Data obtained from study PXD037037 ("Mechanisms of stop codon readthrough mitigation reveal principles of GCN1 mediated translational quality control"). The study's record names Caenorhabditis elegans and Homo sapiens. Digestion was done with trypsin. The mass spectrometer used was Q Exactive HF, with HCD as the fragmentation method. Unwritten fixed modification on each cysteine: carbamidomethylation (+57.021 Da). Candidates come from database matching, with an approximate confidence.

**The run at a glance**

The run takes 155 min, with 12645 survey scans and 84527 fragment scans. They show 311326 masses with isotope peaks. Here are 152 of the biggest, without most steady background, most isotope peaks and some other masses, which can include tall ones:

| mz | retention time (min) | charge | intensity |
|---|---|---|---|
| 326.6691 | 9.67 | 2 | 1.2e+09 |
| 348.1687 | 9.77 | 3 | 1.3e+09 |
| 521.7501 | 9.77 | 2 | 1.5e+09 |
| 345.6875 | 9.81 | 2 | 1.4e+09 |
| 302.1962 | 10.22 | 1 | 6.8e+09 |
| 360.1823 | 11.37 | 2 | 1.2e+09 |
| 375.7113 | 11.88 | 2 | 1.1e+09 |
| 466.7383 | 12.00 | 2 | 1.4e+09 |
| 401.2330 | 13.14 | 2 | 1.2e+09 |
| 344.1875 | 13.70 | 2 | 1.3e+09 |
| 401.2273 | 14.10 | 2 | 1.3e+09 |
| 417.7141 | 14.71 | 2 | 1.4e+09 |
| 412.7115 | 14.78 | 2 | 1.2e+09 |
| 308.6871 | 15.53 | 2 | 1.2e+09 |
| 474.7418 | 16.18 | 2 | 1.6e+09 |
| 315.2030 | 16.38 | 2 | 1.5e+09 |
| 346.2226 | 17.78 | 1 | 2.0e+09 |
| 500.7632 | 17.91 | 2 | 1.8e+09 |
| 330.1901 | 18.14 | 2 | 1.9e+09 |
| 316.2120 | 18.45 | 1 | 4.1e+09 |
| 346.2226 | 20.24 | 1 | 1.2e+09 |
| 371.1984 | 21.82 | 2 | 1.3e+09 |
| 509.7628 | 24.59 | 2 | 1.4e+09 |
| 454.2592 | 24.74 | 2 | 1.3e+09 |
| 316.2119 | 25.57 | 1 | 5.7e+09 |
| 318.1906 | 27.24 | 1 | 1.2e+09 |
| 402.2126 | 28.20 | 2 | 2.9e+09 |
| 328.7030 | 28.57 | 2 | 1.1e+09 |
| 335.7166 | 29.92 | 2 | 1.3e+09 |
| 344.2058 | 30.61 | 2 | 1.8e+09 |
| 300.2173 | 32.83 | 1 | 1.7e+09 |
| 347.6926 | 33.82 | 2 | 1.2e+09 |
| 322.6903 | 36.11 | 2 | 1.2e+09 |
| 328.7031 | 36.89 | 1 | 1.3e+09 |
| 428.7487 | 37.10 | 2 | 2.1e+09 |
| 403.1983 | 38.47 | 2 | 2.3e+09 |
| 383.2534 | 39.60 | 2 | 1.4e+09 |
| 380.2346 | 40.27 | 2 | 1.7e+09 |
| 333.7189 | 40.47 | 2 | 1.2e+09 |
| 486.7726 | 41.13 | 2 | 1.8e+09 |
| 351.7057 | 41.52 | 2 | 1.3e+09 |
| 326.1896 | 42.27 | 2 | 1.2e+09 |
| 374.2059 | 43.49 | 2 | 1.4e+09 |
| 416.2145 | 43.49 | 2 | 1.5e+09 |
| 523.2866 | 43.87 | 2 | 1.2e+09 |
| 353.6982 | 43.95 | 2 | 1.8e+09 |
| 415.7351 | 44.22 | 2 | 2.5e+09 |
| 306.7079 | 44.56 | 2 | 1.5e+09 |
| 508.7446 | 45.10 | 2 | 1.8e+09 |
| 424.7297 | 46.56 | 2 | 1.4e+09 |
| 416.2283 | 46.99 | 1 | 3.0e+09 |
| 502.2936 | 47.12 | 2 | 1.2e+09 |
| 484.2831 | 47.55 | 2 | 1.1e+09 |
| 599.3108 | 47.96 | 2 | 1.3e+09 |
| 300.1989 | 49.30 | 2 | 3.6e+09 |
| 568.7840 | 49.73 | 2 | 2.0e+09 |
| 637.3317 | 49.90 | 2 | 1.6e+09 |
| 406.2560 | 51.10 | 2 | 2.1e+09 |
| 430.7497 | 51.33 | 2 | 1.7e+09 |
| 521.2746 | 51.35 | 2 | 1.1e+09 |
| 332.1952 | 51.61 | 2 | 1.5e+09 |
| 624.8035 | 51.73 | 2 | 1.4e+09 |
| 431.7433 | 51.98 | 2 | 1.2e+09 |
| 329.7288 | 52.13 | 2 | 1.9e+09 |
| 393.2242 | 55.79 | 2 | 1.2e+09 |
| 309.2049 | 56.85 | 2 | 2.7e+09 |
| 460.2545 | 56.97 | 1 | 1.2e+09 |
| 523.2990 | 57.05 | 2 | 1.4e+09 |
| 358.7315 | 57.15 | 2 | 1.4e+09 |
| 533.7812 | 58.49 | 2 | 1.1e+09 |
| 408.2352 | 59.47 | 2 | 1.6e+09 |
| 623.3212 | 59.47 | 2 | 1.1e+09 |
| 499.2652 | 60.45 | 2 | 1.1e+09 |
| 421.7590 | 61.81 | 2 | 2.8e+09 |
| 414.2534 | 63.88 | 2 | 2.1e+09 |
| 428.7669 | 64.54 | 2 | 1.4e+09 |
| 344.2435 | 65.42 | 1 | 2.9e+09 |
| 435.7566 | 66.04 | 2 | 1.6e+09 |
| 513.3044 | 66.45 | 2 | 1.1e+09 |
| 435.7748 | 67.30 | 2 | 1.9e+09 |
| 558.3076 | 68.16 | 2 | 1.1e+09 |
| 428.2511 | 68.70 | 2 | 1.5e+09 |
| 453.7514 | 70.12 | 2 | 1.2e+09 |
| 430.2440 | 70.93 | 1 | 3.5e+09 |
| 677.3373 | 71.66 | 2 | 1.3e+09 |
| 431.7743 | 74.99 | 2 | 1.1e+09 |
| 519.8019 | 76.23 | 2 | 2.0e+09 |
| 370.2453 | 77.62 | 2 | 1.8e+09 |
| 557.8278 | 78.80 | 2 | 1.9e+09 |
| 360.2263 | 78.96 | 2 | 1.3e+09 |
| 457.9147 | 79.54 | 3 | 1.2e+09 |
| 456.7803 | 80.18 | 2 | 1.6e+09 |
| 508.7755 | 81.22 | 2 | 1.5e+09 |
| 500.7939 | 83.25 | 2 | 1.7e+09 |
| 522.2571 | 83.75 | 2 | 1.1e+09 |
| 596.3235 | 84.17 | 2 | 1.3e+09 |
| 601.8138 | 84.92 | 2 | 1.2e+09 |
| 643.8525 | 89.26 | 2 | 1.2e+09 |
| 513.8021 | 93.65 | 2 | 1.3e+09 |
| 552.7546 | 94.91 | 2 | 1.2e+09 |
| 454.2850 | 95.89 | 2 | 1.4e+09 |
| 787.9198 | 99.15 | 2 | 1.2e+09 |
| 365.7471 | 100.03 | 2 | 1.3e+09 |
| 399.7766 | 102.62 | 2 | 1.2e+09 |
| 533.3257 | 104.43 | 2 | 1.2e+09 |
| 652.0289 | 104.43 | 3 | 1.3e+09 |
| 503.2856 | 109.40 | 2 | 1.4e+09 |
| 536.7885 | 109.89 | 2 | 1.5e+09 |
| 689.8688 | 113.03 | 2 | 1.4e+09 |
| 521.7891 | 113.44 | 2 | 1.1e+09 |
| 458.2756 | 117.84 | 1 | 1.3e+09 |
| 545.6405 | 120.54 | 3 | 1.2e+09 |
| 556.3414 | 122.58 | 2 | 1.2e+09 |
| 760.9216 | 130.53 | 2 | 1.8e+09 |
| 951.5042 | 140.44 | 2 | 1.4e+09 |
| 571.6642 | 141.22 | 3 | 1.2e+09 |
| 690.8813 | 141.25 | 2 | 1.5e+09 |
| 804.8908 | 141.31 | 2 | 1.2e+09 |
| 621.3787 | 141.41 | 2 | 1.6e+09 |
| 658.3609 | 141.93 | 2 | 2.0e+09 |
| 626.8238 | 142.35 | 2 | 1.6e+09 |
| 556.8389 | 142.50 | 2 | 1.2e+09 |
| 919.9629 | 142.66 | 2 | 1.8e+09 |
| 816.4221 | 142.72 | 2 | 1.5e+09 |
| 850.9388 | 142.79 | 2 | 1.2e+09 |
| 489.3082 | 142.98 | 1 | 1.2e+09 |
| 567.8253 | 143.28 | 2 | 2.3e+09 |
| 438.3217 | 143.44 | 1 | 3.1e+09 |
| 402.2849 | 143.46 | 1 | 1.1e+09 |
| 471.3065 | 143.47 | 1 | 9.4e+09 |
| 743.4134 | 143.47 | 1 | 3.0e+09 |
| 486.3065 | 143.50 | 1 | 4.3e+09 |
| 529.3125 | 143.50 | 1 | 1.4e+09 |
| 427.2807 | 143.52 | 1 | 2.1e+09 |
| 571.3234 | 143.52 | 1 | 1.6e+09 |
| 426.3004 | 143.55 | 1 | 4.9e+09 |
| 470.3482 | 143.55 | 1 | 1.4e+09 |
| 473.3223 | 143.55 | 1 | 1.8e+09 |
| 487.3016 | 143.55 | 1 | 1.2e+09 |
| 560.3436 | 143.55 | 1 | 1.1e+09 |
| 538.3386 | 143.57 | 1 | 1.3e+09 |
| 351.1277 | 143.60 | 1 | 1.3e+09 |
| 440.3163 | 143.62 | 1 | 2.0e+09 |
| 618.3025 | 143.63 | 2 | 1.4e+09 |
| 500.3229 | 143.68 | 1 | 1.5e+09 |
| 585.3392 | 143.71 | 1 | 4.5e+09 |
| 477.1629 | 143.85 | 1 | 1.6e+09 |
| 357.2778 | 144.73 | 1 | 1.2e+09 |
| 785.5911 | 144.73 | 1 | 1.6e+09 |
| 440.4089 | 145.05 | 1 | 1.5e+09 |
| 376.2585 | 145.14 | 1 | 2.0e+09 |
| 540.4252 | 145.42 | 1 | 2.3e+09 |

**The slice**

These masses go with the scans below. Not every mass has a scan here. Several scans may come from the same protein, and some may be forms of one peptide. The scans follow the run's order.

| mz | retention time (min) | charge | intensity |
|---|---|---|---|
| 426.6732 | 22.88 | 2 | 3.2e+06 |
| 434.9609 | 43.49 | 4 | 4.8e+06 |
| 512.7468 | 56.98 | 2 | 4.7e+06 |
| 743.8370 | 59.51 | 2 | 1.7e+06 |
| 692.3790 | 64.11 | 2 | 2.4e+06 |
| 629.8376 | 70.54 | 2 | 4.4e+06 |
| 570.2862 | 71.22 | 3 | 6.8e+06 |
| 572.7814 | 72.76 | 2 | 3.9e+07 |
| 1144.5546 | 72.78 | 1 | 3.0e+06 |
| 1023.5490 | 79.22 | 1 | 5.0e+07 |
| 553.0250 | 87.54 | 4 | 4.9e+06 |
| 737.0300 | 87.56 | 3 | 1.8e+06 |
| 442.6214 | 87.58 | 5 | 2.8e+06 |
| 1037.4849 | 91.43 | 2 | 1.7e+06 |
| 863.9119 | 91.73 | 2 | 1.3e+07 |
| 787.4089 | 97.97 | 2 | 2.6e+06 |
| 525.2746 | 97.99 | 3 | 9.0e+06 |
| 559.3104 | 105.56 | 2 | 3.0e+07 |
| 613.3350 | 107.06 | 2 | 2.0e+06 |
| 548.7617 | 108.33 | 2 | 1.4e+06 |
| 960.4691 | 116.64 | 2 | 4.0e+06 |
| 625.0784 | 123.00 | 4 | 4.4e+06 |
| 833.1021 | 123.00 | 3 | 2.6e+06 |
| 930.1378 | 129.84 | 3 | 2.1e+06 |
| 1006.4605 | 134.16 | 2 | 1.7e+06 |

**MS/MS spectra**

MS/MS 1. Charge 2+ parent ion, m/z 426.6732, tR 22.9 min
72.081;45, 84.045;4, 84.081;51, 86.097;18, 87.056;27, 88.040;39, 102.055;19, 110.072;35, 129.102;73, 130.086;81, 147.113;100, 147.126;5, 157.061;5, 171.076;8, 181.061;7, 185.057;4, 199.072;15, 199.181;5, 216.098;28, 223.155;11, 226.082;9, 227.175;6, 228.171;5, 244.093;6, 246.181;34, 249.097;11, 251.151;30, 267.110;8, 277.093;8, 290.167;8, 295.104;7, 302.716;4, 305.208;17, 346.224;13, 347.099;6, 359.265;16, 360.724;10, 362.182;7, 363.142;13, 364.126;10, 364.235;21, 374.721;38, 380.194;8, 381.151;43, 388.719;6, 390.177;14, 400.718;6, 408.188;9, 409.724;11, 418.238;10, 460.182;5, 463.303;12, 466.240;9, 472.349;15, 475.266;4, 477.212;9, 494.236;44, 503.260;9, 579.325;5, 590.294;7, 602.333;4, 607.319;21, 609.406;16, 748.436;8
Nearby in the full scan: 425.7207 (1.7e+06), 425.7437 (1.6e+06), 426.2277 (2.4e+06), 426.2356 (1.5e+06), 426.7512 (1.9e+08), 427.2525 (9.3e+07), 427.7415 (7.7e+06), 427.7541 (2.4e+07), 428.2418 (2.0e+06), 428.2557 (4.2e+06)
Suggested sequence: no confident match

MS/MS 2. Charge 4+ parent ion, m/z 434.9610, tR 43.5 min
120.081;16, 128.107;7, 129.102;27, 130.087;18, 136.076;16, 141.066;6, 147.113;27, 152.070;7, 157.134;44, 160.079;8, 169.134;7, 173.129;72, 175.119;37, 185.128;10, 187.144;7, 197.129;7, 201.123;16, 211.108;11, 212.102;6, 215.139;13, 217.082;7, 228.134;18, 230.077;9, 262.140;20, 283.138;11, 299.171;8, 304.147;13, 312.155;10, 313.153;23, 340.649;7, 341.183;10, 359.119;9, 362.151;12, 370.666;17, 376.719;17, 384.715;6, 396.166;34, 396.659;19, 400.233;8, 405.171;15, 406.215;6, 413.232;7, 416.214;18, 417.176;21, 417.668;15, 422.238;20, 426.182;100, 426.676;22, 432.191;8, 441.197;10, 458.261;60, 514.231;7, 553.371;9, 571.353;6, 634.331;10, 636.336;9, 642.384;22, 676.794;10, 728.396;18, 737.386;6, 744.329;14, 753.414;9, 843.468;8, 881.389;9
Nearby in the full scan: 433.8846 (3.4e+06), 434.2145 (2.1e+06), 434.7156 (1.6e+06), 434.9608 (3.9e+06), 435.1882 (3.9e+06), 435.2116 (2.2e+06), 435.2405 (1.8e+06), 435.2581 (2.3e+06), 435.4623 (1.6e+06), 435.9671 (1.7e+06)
Suggested sequence: TVAINDELHTEHSDR (confidence 0.90)
Protein: NADPH--cytochrome P450 reductase (emb-8, Q09590)
Peak identities:
a2 173.129
y1 175.119
b2 201.123
y7-H2O++ 432.191
y7++ 441.197
y11++ 676.794
y6 744.329
y7 881.389

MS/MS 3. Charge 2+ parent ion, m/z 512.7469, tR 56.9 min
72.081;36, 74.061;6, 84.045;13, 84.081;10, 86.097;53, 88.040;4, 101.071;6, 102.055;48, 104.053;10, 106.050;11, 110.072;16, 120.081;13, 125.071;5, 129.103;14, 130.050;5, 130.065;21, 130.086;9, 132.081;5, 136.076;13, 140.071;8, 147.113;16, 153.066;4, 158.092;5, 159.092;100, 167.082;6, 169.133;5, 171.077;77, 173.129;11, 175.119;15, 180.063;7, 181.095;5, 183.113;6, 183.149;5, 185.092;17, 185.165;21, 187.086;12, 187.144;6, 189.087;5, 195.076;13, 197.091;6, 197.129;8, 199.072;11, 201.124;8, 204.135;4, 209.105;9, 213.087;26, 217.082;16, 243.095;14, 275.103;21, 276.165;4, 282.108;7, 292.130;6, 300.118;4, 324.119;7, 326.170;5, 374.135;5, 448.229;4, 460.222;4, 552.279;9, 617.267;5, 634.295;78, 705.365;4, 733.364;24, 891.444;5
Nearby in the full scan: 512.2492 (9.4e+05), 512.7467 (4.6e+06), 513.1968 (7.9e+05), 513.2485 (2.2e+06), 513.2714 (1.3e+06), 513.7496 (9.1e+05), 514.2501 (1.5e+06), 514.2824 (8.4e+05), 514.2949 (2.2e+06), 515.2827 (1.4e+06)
Suggested sequence: RYQADVWS (confidence 0.90)
Protein: NADPH--cytochrome P450 reductase (emb-8, Q09590)
Peak identities:
V immonium 72.081
Q-NH3 immonium 84.045
y1-H2O 88.040
Q immonium 101.071
y1 106.050
Y immonium 136.076
W immonium 159.092
y2 292.130
b3 448.229
b7++ 460.222
b5-NH3 617.267
b5 634.295
a6 705.365
b6 733.364

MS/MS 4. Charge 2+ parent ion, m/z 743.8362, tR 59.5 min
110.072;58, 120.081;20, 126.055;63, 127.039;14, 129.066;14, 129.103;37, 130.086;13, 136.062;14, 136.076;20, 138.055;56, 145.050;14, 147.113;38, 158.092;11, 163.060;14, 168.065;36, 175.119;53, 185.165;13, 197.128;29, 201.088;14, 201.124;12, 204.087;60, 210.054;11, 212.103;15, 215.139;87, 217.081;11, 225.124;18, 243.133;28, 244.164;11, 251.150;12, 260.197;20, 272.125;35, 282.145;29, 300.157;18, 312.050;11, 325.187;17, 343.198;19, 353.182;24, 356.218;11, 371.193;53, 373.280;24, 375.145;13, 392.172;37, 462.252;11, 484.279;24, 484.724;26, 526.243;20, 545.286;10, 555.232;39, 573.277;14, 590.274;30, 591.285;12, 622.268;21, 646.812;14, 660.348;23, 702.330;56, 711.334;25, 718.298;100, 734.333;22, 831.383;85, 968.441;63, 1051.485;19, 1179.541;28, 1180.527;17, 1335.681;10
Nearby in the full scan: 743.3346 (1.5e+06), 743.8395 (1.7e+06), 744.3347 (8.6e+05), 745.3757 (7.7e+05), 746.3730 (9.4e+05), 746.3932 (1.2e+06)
Suggested sequence: EIGAM[+15.9949]HLYYGCR via the M+1 peak (confidence 0.99)
Protein: NADPH--cytochrome P450 reductase (emb-8, Q09590)
Peak identities:
H immonium 110.072
internal GA 129.066
Y immonium 136.076
y1-NH3 158.092
y1 175.119
a2 215.139
b2-H2O 225.124
b2 243.133
internal HL 251.150
b3-H2O 282.145
b3 300.157
a4 343.198
b4-H2O 353.182
b4 371.193
y3-NH3 375.145
y3 392.172
y7++ 484.724
y4 555.232
y10-CH4SO++ 590.274
b6-CH4SO 591.285
y10++ 622.268
prec-CH4SO++ 711.334
y5 718.298
prec-H2O++ 734.333
y6 831.383
y7 968.441
y8-CH4SO 1051.485
y10-CH4SO 1179.541

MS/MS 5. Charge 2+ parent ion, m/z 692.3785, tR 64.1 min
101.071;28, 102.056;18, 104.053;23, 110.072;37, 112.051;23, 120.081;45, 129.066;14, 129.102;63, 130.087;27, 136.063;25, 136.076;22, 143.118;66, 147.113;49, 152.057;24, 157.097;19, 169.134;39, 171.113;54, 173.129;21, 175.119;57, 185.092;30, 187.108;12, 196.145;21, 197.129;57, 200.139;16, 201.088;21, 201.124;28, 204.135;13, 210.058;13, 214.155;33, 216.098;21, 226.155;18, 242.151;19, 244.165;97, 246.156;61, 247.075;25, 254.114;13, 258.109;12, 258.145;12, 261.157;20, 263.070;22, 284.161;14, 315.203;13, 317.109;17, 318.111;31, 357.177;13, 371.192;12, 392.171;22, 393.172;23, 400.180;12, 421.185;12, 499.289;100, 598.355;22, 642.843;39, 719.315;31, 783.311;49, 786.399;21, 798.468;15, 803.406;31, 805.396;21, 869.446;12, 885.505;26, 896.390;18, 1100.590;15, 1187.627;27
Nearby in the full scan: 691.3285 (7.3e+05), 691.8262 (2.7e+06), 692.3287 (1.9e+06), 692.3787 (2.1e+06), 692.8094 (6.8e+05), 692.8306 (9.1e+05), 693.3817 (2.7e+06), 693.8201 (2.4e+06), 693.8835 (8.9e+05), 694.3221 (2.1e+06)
Suggested sequence: VPSSQSSIVPSAPK (confidence 0.99)
Protein: RING-type E3 ubiquitin transferase (znf-598, A0A5K1ICF1)
Peak identities:
Q immonium 101.071
y1-H2O 129.102
y1-NH3 130.087
y1 147.113
a2 169.134
b2 197.129
y2-H2O 226.155
y2 244.165
b3 284.161
y3 315.203
b4 371.192
internal PSSQ 400.180
y5 499.289
y6 598.355
y13++ 642.843
b8 786.399
y8 798.468
y9 885.505
y11 1100.590
y12 1187.627

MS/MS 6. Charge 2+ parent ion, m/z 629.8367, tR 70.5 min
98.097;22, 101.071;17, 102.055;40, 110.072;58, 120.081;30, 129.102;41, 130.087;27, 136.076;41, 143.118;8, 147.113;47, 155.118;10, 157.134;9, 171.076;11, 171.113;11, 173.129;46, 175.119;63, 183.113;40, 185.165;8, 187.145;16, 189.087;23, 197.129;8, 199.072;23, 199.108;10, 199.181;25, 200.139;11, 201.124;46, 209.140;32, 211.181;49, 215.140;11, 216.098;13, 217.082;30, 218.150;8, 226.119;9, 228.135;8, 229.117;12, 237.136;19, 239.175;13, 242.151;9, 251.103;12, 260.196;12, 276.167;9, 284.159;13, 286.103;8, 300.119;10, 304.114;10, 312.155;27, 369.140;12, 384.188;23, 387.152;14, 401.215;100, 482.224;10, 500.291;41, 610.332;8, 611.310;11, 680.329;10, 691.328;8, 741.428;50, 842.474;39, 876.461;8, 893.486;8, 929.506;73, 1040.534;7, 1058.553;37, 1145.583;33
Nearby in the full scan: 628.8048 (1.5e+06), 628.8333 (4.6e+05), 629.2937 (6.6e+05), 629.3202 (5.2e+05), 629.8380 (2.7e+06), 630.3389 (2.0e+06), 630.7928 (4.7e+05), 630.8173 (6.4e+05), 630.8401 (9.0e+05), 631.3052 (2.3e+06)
Suggested sequence: LSESTIQVPER (confidence 0.99)
Protein: HECT domain-containing protein (herc-1, Q9BL11)
Peak identities:
Q immonium 101.071
E immonium 102.055
internal ST-H2O 171.076
a2 173.129
y1 175.119
b2-H2O 183.113
internal TI-CO 187.145
internal ST 189.087
internal VP 197.129
internal SE-H2O 199.072
internal QV-CO 200.139
b2 201.124
internal TI 215.140
internal SE 217.082
internal QV 228.135
internal IQ 242.151
internal SES-H2O 286.103
internal SES 304.114
b3-H2O 312.155
y3-NH3 384.188
y3 401.215
y5-H2O 610.332
y5-NH3 611.310
y6 741.428
y7 842.474
y8 929.506
y9-H2O 1040.534
y9 1058.553
y10 1145.583

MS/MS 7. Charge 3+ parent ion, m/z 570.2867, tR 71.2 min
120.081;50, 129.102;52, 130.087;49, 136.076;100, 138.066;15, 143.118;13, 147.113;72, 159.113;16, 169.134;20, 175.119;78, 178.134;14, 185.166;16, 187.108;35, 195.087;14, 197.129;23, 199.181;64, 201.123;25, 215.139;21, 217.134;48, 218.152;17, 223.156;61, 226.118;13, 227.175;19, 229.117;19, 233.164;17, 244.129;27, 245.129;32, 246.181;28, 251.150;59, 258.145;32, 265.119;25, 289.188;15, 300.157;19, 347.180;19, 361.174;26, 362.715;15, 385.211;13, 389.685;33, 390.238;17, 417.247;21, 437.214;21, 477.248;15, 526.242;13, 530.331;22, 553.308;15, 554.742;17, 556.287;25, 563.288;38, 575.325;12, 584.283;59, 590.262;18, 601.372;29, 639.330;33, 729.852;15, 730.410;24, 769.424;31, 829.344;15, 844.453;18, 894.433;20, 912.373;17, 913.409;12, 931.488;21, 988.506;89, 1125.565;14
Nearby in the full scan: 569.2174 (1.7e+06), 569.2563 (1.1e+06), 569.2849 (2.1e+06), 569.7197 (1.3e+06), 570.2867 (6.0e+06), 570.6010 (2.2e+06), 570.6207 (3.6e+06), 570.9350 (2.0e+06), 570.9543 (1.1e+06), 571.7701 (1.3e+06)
Suggested sequence: HLDAFHGSNEAILER (confidence 0.99)
Protein: DUF155 domain-containing protein (CELE_ZK1010.2, G5EEZ0)
Peak identities:
F immonium 120.081
y1 175.119
a2 223.156
b2 251.150
internal LDA 300.157
b6++ 361.174
b7++ 389.685
y3 417.247
b4 437.214
y4 530.331
b10++ 554.742
a5 556.287
y10++ 563.288
b5 584.283
b11++ 590.262
y5 601.372
y13++ 729.852
y6 730.410
y7 844.453
y8 931.488
y9 988.506
y10 1125.565

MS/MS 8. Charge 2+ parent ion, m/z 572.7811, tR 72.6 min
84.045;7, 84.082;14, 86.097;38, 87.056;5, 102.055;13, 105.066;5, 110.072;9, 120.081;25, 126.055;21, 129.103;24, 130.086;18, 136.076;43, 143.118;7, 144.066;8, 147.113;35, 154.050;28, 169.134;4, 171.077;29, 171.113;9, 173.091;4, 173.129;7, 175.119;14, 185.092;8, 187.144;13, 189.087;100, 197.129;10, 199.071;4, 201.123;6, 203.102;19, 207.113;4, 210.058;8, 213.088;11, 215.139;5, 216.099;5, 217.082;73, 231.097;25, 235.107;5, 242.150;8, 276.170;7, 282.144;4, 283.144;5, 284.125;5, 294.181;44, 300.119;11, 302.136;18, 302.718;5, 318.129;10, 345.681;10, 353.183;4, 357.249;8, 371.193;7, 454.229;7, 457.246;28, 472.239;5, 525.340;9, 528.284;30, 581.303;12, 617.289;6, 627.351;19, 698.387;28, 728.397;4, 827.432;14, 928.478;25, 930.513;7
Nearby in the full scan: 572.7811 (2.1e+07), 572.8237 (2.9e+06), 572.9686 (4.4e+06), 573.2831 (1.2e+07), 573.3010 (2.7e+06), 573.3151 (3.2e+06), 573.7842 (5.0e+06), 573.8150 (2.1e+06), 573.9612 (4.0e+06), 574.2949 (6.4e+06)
Suggested sequence: SETEAVAYFK (confidence 0.99)
Protein: NADPH--cytochrome P450 reductase (emb-8, Q09590)
Peak identities:
E-H2O immonium 84.045
K-NH3 immonium 84.082
E immonium 102.055
F immonium 120.081
y1-H2O 129.103
y1-NH3 130.086
Y immonium 136.076
internal AV-CO 143.118
y1 147.113
internal AV 171.113
a2 189.087
b2-H2O 199.071
internal ET-CO 203.102
internal AY-CO 207.113
internal ET-H2O 213.088
b2 217.082
internal ET 231.097
internal AY 235.107
internal AVA 242.150
y2-H2O 276.170
internal TEA-H2O 284.125
y2 294.181
b3-H2O 300.119
internal TEA 302.136
b3 318.129
internal EAVA 371.193
y3 457.246
y4 528.284
y5 627.351
y6 698.387
y7 827.432
y8 928.478

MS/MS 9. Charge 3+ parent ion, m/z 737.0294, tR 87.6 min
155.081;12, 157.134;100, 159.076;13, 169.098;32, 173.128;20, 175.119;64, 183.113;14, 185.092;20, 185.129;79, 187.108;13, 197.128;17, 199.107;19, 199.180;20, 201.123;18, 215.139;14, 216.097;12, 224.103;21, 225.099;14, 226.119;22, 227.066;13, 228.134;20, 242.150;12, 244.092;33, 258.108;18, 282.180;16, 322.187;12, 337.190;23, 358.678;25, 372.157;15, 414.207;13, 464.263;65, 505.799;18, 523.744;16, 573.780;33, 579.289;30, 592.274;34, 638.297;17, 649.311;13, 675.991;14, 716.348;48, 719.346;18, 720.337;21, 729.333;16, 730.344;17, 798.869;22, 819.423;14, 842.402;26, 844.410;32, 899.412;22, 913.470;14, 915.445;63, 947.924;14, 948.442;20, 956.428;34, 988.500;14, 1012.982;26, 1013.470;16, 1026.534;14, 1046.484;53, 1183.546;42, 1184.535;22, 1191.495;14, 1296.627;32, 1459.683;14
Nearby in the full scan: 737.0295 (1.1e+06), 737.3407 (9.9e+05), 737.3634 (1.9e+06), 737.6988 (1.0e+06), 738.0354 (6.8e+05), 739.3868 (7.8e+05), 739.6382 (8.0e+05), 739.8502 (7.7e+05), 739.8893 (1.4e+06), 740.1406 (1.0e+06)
Suggested sequence: ALLNNSHYLHMAQHDFAAR (confidence 0.99)
Protein: Dihydrolipoyl dehydrogenase, mitochondrial (dld-1, O17953)
Peak identities:
a2 157.134
y1 175.119
b2 185.129
internal SH 225.099
internal LN 228.134
y6++ 358.678
y4 464.263
y9++ 523.744
b10-NH3++ 573.780
y5 579.289
y10++ 592.274
y6 716.348
y12++ 730.344
y13++ 798.869
y14++ 842.402
y7 844.410
y15++ 899.412
y8 915.445
y16-NH3++ 947.924
y16++ 956.428
y17++ 1012.982
b9 1026.534
y9 1046.484
y10 1183.546
y11 1296.627
y12 1459.683

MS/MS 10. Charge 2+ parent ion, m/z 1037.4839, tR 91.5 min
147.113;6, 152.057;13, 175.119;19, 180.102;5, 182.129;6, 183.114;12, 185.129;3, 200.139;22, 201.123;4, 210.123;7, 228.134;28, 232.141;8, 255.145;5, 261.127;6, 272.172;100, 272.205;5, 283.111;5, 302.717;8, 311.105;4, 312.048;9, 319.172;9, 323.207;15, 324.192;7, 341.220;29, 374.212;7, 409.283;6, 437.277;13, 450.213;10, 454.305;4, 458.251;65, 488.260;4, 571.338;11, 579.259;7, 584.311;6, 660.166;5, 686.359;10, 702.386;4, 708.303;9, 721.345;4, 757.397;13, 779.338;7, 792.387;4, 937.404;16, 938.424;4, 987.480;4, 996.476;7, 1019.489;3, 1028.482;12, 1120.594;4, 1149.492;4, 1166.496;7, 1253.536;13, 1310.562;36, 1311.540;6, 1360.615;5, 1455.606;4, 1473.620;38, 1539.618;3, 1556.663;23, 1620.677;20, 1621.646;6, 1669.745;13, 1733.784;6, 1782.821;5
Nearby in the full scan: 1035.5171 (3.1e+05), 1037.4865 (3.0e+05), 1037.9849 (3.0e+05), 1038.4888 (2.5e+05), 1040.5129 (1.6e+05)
Suggested sequence: QVLIM[+15.9949]YGSQTGTAEEMSGR (confidence 0.99)
Protein: NADPH--cytochrome P450 reductase (emb-8, Q09590)
Peak identities:
y1 175.119
a2 200.139
b2-H2O 210.123
b2 228.134
y2 232.141
internal IM[+15.9949] 261.127
internal M[+15.9949]Y-CO 283.111
internal M[+15.9949]Y 311.105
y3 319.172
b3-H2O 323.207
b3-NH3 324.192
b3 341.220
internal LIM[+15.9949] 374.212
b4-NH3 437.277
y4 450.213
b4 454.305
y5 579.259
b5-NH3 584.311
y6 708.303
y7 779.338
y9 937.404
b9-NH3 1019.489
prec-H2O++ 1028.482
y11-NH3 1149.492
y11 1166.496
y12 1253.536
y13 1310.562
y14-H2O 1455.606
y14 1473.620
y15-CH4SO 1556.663
y15 1620.677
y16-CH4SO 1669.745

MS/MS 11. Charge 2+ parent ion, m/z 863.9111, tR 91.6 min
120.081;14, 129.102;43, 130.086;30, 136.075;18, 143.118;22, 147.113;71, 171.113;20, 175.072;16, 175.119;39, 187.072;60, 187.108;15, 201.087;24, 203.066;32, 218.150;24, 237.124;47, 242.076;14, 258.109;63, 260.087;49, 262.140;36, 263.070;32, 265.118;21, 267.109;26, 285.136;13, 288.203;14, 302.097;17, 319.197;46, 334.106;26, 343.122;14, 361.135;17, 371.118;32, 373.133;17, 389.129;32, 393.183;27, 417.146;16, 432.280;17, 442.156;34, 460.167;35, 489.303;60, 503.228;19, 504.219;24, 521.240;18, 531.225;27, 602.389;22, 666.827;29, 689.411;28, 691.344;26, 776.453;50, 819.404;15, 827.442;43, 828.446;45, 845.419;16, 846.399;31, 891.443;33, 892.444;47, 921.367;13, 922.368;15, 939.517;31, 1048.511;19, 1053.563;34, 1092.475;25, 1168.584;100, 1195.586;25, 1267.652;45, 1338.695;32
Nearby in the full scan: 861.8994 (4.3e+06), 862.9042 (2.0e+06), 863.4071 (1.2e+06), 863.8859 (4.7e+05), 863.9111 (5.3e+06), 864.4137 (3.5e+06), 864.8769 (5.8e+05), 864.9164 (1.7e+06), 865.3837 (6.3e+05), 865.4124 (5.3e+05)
Suggested sequence: TYEHFN[+0.9840]EIGIQMDK via the M+1 peak (confidence 0.65) / TYEHFNEIGIQMDK via the M+2 peak (confidence 0.25)
Deamidation and a 13C precursor both add about 1 Da.
Protein: NADPH--cytochrome P450 reductase (emb-8, Q09590)
Peak identities for the leading candidate:
F immonium 120.081
y1-H2O 129.102
y1-NH3 130.086
Y immonium 136.075
y1 147.113
a2 237.124
y2 262.140
b2 265.118
y3 393.183
y4-H2O 503.228
y4-NH3 504.219
y4 521.240
b4 531.225
y11++ 666.827
y6 691.344
b7 922.368
y9 1048.511
b9 1092.475
y10 1195.586

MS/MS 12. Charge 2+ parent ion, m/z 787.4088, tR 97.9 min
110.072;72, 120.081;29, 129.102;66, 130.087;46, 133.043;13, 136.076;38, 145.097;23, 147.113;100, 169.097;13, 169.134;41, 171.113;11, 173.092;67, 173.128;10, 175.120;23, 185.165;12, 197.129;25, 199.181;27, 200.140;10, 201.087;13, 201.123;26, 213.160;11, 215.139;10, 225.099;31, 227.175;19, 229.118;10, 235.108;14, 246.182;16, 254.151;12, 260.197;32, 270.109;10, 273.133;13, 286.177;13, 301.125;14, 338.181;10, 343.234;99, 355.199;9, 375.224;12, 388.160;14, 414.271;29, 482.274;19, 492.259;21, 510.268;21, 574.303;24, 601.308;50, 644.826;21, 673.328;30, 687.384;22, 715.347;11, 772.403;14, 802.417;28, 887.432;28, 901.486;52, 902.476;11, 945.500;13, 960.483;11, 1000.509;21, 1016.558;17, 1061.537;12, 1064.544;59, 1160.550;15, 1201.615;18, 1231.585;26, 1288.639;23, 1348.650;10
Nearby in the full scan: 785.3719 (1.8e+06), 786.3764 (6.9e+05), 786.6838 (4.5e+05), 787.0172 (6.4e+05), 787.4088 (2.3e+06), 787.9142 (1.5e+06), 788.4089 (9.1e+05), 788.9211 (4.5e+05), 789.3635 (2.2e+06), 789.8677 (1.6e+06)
Suggested sequence: TALSHYVDICAPVK (confidence 0.99)
Protein: NADPH--cytochrome P450 reductase (emb-8, Q09590)
Peak identities:
H immonium 110.072
y1-H2O 129.102
y1-NH3 130.087
C(cam) immonium 133.043
Y immonium 136.076
a2 145.097
y1 147.113
internal AP 169.097
internal PV-CO 169.134
b2 173.092
internal LS-CO 173.128
internal PV 197.129
internal LS 201.123
internal SH 225.099
internal DI 229.118
y2 246.182
b3 286.177
internal LSH 338.181
y3 343.234
b4-H2O 355.199
internal SHY 388.160
y4 414.271
a5 482.274
b5-H2O 492.259
b5 510.268
y5 574.303
y10++ 601.308
y11++ 644.826
b6 673.328
y6 687.384
b7 772.403
y7 802.417
b8 887.432
y8 901.486
b9 1000.509
y9 1064.544
b10 1160.550
y10 1201.615
b11 1231.585
y11 1288.639

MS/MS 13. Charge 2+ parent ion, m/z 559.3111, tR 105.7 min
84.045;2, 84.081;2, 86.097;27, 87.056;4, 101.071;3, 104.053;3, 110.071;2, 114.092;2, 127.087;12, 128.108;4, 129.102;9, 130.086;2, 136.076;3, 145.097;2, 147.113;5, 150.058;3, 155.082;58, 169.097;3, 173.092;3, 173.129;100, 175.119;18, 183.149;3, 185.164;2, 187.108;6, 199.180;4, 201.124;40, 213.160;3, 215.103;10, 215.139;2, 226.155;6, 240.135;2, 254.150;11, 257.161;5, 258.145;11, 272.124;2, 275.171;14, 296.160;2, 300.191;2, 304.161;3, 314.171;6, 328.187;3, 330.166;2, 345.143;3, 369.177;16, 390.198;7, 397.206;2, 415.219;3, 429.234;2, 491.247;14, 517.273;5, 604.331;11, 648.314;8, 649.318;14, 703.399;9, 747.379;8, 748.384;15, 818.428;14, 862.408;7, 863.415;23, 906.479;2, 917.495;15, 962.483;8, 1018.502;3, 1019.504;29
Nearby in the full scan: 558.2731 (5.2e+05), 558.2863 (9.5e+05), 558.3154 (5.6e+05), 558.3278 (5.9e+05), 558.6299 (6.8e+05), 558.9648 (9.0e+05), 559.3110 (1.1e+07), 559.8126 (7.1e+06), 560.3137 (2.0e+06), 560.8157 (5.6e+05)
Suggested sequence: SIVDVLTDQK (confidence 0.99)
Protein: NADPH--cytochrome P450 reductase (emb-8, Q09590)
Peak identities:
Q-NH3 immonium 84.045
K-NH3 immonium 84.081
L/I immonium 86.097
Q immonium 101.071
y1-H2O 129.102
y1-NH3 130.086
y1 147.113
a2 173.129
internal IV-CO 185.164
internal VD-CO 187.108
b2 201.124
internal IV 213.160
internal VD 215.103
internal LT 215.139
y2-H2O 257.161
y2-NH3 258.145
y2 275.171
b3 300.191
internal VDV 314.171
internal IVD 328.187
internal LTD 330.166
internal TDQ 345.143
y3 390.198
b4-H2O 397.206
b4 415.219
internal DVLT 429.234
y4 491.247
y5 604.331
y6 703.399
y7 818.428
y8 917.495

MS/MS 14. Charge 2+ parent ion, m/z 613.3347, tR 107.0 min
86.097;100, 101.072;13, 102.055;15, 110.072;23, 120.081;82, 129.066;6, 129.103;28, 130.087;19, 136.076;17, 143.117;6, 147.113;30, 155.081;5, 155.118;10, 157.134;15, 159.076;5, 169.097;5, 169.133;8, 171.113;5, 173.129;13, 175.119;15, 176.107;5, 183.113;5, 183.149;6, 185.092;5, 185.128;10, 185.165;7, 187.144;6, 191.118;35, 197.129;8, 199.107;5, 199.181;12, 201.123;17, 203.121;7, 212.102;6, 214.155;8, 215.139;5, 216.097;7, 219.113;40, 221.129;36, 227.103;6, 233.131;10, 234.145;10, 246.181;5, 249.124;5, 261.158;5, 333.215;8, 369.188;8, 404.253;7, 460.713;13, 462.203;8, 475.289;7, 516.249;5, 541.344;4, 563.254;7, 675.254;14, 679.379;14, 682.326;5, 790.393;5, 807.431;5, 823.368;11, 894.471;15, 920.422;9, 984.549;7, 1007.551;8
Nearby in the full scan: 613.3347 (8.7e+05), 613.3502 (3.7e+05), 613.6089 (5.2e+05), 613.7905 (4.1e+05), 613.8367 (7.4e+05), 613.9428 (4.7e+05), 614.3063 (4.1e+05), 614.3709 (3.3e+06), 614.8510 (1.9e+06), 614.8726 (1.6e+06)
Suggested sequence: FALSQGFAASVK (confidence 0.99)
Protein: DUF155 domain-containing protein (CELE_ZK1010.2, G5EEZ0)
Peak identities:
L/I immonium 86.097
Q immonium 101.072
F immonium 120.081
y1-H2O 129.103
y1-NH3 130.087
y1 147.113
internal AL-CO 157.134
internal AS 159.076
internal LS-CO 173.129
internal LS-H2O 183.113
internal AL 185.128
a2 191.118
internal LS 201.123
internal SQ 216.097
b2 219.113
y2 246.181
y3 333.215
y4 404.253
y5 475.289
y7 679.379
y8 807.431
y9 894.471
y10 1007.551

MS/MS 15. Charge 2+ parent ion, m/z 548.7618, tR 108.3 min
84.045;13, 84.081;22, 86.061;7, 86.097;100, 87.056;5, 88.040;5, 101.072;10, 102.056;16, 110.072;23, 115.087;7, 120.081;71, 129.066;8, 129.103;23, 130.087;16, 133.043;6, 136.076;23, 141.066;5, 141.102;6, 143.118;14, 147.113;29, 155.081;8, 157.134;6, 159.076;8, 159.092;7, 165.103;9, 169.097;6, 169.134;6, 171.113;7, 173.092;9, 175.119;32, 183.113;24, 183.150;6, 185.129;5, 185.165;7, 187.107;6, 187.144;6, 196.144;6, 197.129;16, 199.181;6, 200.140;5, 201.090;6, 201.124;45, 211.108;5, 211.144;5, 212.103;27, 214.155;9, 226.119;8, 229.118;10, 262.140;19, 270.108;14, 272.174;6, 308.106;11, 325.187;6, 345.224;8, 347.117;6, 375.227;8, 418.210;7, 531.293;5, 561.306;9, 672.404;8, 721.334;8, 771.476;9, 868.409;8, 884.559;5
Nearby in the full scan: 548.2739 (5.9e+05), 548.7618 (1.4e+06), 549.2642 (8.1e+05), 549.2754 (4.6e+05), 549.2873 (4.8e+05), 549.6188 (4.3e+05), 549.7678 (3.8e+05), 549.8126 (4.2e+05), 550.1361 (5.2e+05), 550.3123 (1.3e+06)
Suggested sequence: EVFCWIDK (confidence 0.95)
Protein: Phosphatidylinositol transfer protein N-terminal domain-containing protein (CELE_Y54F10AR.1, Q965T2)
Peak identities:
E-H2O immonium 84.045
K-NH3 immonium 84.081
L/I immonium 86.097
D immonium 88.040
a1 102.056
F immonium 120.081
y1-H2O 129.103
y1-NH3 130.087
C(cam) immonium 133.043
y1 147.113
W immonium 159.092
a2 201.124
b2-H2O 211.108
b2 229.118
y2 262.140
internal FC 308.106
internal CW 347.117
y3 375.227
y4 561.306
y5 721.334
y6 868.409

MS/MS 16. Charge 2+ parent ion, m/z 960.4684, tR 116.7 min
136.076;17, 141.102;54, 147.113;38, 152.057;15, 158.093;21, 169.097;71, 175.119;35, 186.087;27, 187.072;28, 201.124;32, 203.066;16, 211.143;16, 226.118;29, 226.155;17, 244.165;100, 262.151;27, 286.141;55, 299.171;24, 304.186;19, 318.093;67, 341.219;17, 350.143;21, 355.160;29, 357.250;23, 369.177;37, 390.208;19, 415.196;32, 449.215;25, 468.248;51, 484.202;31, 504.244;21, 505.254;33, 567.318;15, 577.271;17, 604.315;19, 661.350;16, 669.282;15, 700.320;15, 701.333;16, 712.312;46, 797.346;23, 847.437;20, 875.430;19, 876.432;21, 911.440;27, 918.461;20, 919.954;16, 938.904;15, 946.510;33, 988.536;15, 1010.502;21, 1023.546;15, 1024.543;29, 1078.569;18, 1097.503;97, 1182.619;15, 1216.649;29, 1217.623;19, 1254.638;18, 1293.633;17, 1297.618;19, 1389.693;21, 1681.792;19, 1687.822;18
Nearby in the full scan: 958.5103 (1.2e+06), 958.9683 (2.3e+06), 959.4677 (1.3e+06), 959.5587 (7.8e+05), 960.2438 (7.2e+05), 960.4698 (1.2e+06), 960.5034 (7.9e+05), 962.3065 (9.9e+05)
Suggested sequence: DSLGMDPQSRSLKNAGSR via the M+1 peak (confidence 0.15) / SDDISFASAPILSHDDVK via the M+3 peak (confidence 0.15) / another sequence or form (confidence 0.70)
The evidence is split between these peptides.
Peak identities for the leading candidate:
y1-NH3 158.093
y1 175.119
b2 203.066
y2 262.151
b4-H2O 355.160
y4 390.208

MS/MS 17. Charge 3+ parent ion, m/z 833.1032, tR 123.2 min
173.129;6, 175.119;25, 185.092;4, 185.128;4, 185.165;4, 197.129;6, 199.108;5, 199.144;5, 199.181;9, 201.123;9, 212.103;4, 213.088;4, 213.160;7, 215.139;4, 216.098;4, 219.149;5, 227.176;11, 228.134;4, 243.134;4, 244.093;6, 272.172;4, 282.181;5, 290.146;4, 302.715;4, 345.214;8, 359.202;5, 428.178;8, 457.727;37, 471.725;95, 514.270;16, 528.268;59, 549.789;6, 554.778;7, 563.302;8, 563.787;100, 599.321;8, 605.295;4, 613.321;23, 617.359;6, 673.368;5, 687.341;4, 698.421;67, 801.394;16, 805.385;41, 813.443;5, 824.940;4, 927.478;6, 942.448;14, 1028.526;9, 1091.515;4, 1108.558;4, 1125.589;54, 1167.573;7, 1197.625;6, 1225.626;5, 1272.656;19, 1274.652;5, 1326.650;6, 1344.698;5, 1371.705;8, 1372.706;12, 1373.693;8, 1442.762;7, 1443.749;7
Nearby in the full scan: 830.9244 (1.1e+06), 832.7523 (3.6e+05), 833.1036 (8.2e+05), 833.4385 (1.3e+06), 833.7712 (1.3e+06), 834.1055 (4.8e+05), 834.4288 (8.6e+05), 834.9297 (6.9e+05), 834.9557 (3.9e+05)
Suggested sequence: IRYEAGDHLAVFPTNDPVLVDR (confidence 0.99)
Protein: NADPH--cytochrome P450 reductase (emb-8, Q09590)
Peak identities:
y1 175.119
internal DP-CO 185.092
internal LA 185.128
internal VL-CO 185.165
internal PV 197.129
internal PT 199.108
internal DP 213.088
internal VL 213.160
internal TN 216.098
internal AGD 244.093
y2 290.146
internal PTND 428.178
b8++ 471.725
b9++ 528.268
b10-H2O++ 554.778
y10++ 563.302
b10++ 563.787
b11++ 613.321
y6 698.421
b7 805.385
y7 813.443
y8 927.478
b8 942.448
y9 1028.526
b10-H2O 1108.558
y10 1125.589
b11 1225.626
y11 1272.656
a12 1344.698
b12 1372.706
y13 1442.762

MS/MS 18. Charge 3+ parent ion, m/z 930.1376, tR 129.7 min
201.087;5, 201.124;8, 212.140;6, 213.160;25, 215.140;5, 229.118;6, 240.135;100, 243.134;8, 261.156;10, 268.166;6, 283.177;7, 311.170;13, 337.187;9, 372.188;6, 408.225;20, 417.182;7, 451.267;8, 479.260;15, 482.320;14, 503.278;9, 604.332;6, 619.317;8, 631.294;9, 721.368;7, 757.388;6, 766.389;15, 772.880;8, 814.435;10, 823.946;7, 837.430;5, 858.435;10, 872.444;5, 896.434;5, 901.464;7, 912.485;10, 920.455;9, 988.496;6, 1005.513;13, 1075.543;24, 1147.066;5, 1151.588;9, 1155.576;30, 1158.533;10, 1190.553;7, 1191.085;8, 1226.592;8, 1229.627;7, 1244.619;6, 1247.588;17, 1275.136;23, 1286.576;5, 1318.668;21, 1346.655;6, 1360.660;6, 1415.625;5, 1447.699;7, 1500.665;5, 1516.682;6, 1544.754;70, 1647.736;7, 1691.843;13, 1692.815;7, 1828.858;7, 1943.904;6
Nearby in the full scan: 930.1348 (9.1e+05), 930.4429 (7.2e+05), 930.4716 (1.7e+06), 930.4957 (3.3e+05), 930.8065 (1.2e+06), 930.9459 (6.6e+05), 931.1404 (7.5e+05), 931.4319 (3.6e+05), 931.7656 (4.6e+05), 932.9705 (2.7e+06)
Suggested sequence: PAAPAAPAVVDHFPSLGDSSSSSSAPPLR (confidence 0.99)
Protein: RING-type E3 ubiquitin transferase (znf-598, A0A5K1ICF1)
Peak identities:
internal SL 201.124
a3 212.140
b3 240.135
internal PAV 268.166
internal AAPA 311.170
b4 337.187
b5 408.225
a6 451.267
b6 479.260
internal PAVVDH 619.317
y16++ 772.880
y8 814.435
y9 901.464
y10 988.496
y11 1075.543
y23-NH3++ 1147.066
y23++ 1155.576
y12 1190.553
y24++ 1191.085
y25++ 1226.592
b13 1244.619
y13 1247.588
y26++ 1275.136
y14 1360.660
y15 1447.699
y16 1544.754
y17 1691.843
y18 1828.858
y19 1943.904

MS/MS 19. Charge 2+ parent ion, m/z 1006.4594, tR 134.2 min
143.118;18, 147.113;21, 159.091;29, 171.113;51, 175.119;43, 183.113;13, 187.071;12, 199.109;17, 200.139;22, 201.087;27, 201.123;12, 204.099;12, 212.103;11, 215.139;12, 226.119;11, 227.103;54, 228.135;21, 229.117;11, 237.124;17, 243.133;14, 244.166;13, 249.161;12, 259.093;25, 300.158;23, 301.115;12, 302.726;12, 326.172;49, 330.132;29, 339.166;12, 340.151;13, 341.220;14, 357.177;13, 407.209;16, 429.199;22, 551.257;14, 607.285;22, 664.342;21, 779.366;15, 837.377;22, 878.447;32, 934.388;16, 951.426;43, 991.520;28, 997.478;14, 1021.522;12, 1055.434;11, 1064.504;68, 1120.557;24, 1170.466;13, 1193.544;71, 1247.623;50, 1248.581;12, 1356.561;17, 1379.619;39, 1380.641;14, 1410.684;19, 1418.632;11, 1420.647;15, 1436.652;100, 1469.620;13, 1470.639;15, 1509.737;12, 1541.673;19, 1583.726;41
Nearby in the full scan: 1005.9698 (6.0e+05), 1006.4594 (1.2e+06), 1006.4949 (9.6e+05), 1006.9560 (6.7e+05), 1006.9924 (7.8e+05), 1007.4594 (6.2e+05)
Suggested sequence: VAEEFGWELNTEAETMR (confidence 0.99)
Protein: NADPH--cytochrome P450 reductase (emb-8, Q09590)
Peak identities:
a2 143.118
W immonium 159.091
b2 171.113
y1 175.119
internal LN-CO 200.139
internal AE 201.087
internal EL-CO 215.139
internal LN 228.135
internal EL 243.133
internal EE 259.093
b3 300.158
internal AEE 330.132
internal ELN-H2O 339.166
internal ELN 357.177
y3 407.209
b4 429.199
y5 607.285
y7 837.377
y8-NH3 934.388
y8 951.426
y9 1064.504
y10 1193.544
y11 1379.619
y12-H2O 1418.632
y12 1436.652
y13 1583.726

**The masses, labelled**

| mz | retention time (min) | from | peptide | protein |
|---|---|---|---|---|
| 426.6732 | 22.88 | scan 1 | unknown | - |
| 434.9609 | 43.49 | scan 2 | TVAINDELHTEHSDR | emb-8 |
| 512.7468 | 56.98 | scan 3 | RYQADVWS | emb-8 |
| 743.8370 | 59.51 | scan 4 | EIGAM[+15.9949]HLYYGCR via the M+1 peak | emb-8 |
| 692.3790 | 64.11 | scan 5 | VPSSQSSIVPSAPK | znf-598 |
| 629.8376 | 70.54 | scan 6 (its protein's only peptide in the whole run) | LSESTIQVPER | herc-1 (rests on one peptide) |
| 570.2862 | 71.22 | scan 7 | HLDAFHGSNEAILER | DUF155 domain-containing protein (G5EEZ0) |
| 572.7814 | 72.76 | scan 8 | SETEAVAYFK | emb-8 |
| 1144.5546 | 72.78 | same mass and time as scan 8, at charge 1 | SETEAVAYFK | emb-8 |
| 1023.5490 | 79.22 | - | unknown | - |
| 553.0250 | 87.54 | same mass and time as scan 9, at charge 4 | ALLNNSHYLHMAQHDFAAR | dld-1 |
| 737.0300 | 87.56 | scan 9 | ALLNNSHYLHMAQHDFAAR | dld-1 |
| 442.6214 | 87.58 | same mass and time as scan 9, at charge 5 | ALLNNSHYLHMAQHDFAAR | dld-1 |
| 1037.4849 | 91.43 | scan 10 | QVLIM[+15.9949]YGSQTGTAEEMSGR | emb-8 |
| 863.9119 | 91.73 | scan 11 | TYEHFN[+0.9840]EIGIQMDK via the M+1 peak (uncertain) | emb-8 |
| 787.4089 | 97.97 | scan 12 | TALSHYVDICAPVK | emb-8 |
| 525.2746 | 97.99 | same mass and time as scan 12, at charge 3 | TALSHYVDICAPVK | emb-8 |
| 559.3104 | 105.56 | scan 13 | SIVDVLTDQK | emb-8 |
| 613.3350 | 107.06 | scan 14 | FALSQGFAASVK | DUF155 domain-containing protein (G5EEZ0) |
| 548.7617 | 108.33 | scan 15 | EVFCWIDK | Phosphatidylinositol transfer protein N-terminal domain-containing protein (Q965T2) |
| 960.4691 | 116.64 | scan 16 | DSLGMDPQSRSLKNAGSR via the M+1 peak (only a guess) | - |
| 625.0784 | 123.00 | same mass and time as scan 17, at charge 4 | IRYEAGDHLAVFPTNDPVLVDR | emb-8 |
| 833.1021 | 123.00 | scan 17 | IRYEAGDHLAVFPTNDPVLVDR | emb-8 |
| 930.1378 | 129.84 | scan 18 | PAAPAAPAVVDHFPSLGDSSSSSSAPPLR | znf-598 |
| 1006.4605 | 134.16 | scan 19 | VAEEFGWELNTEAETMR | emb-8 |

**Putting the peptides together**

- Scans 2, 3, 4, 8, 10, 11, 12, 13, 17 and 19: 10 peptides of NADPH--cytochrome P450 reductase (emb-8, Q09590). These scans cover residues 72-90, 170-183, 220-236, 276-290, 304-325, 361-374, 418-427, 541-552, 639-648 and 655-662 of its 662 residues.
- Scans 5 and 18: 2 peptides of RING-type E3 ubiquitin transferase (znf-598, A0A5K1ICF1). These scans cover residues 453-481 and 773-786 of its 927 residues.
- Scans 7 and 14: 2 peptides of DUF155 domain-containing protein (CELE_ZK1010.2, G5EEZ0). These scans cover residues 192-218 of its 374 residues.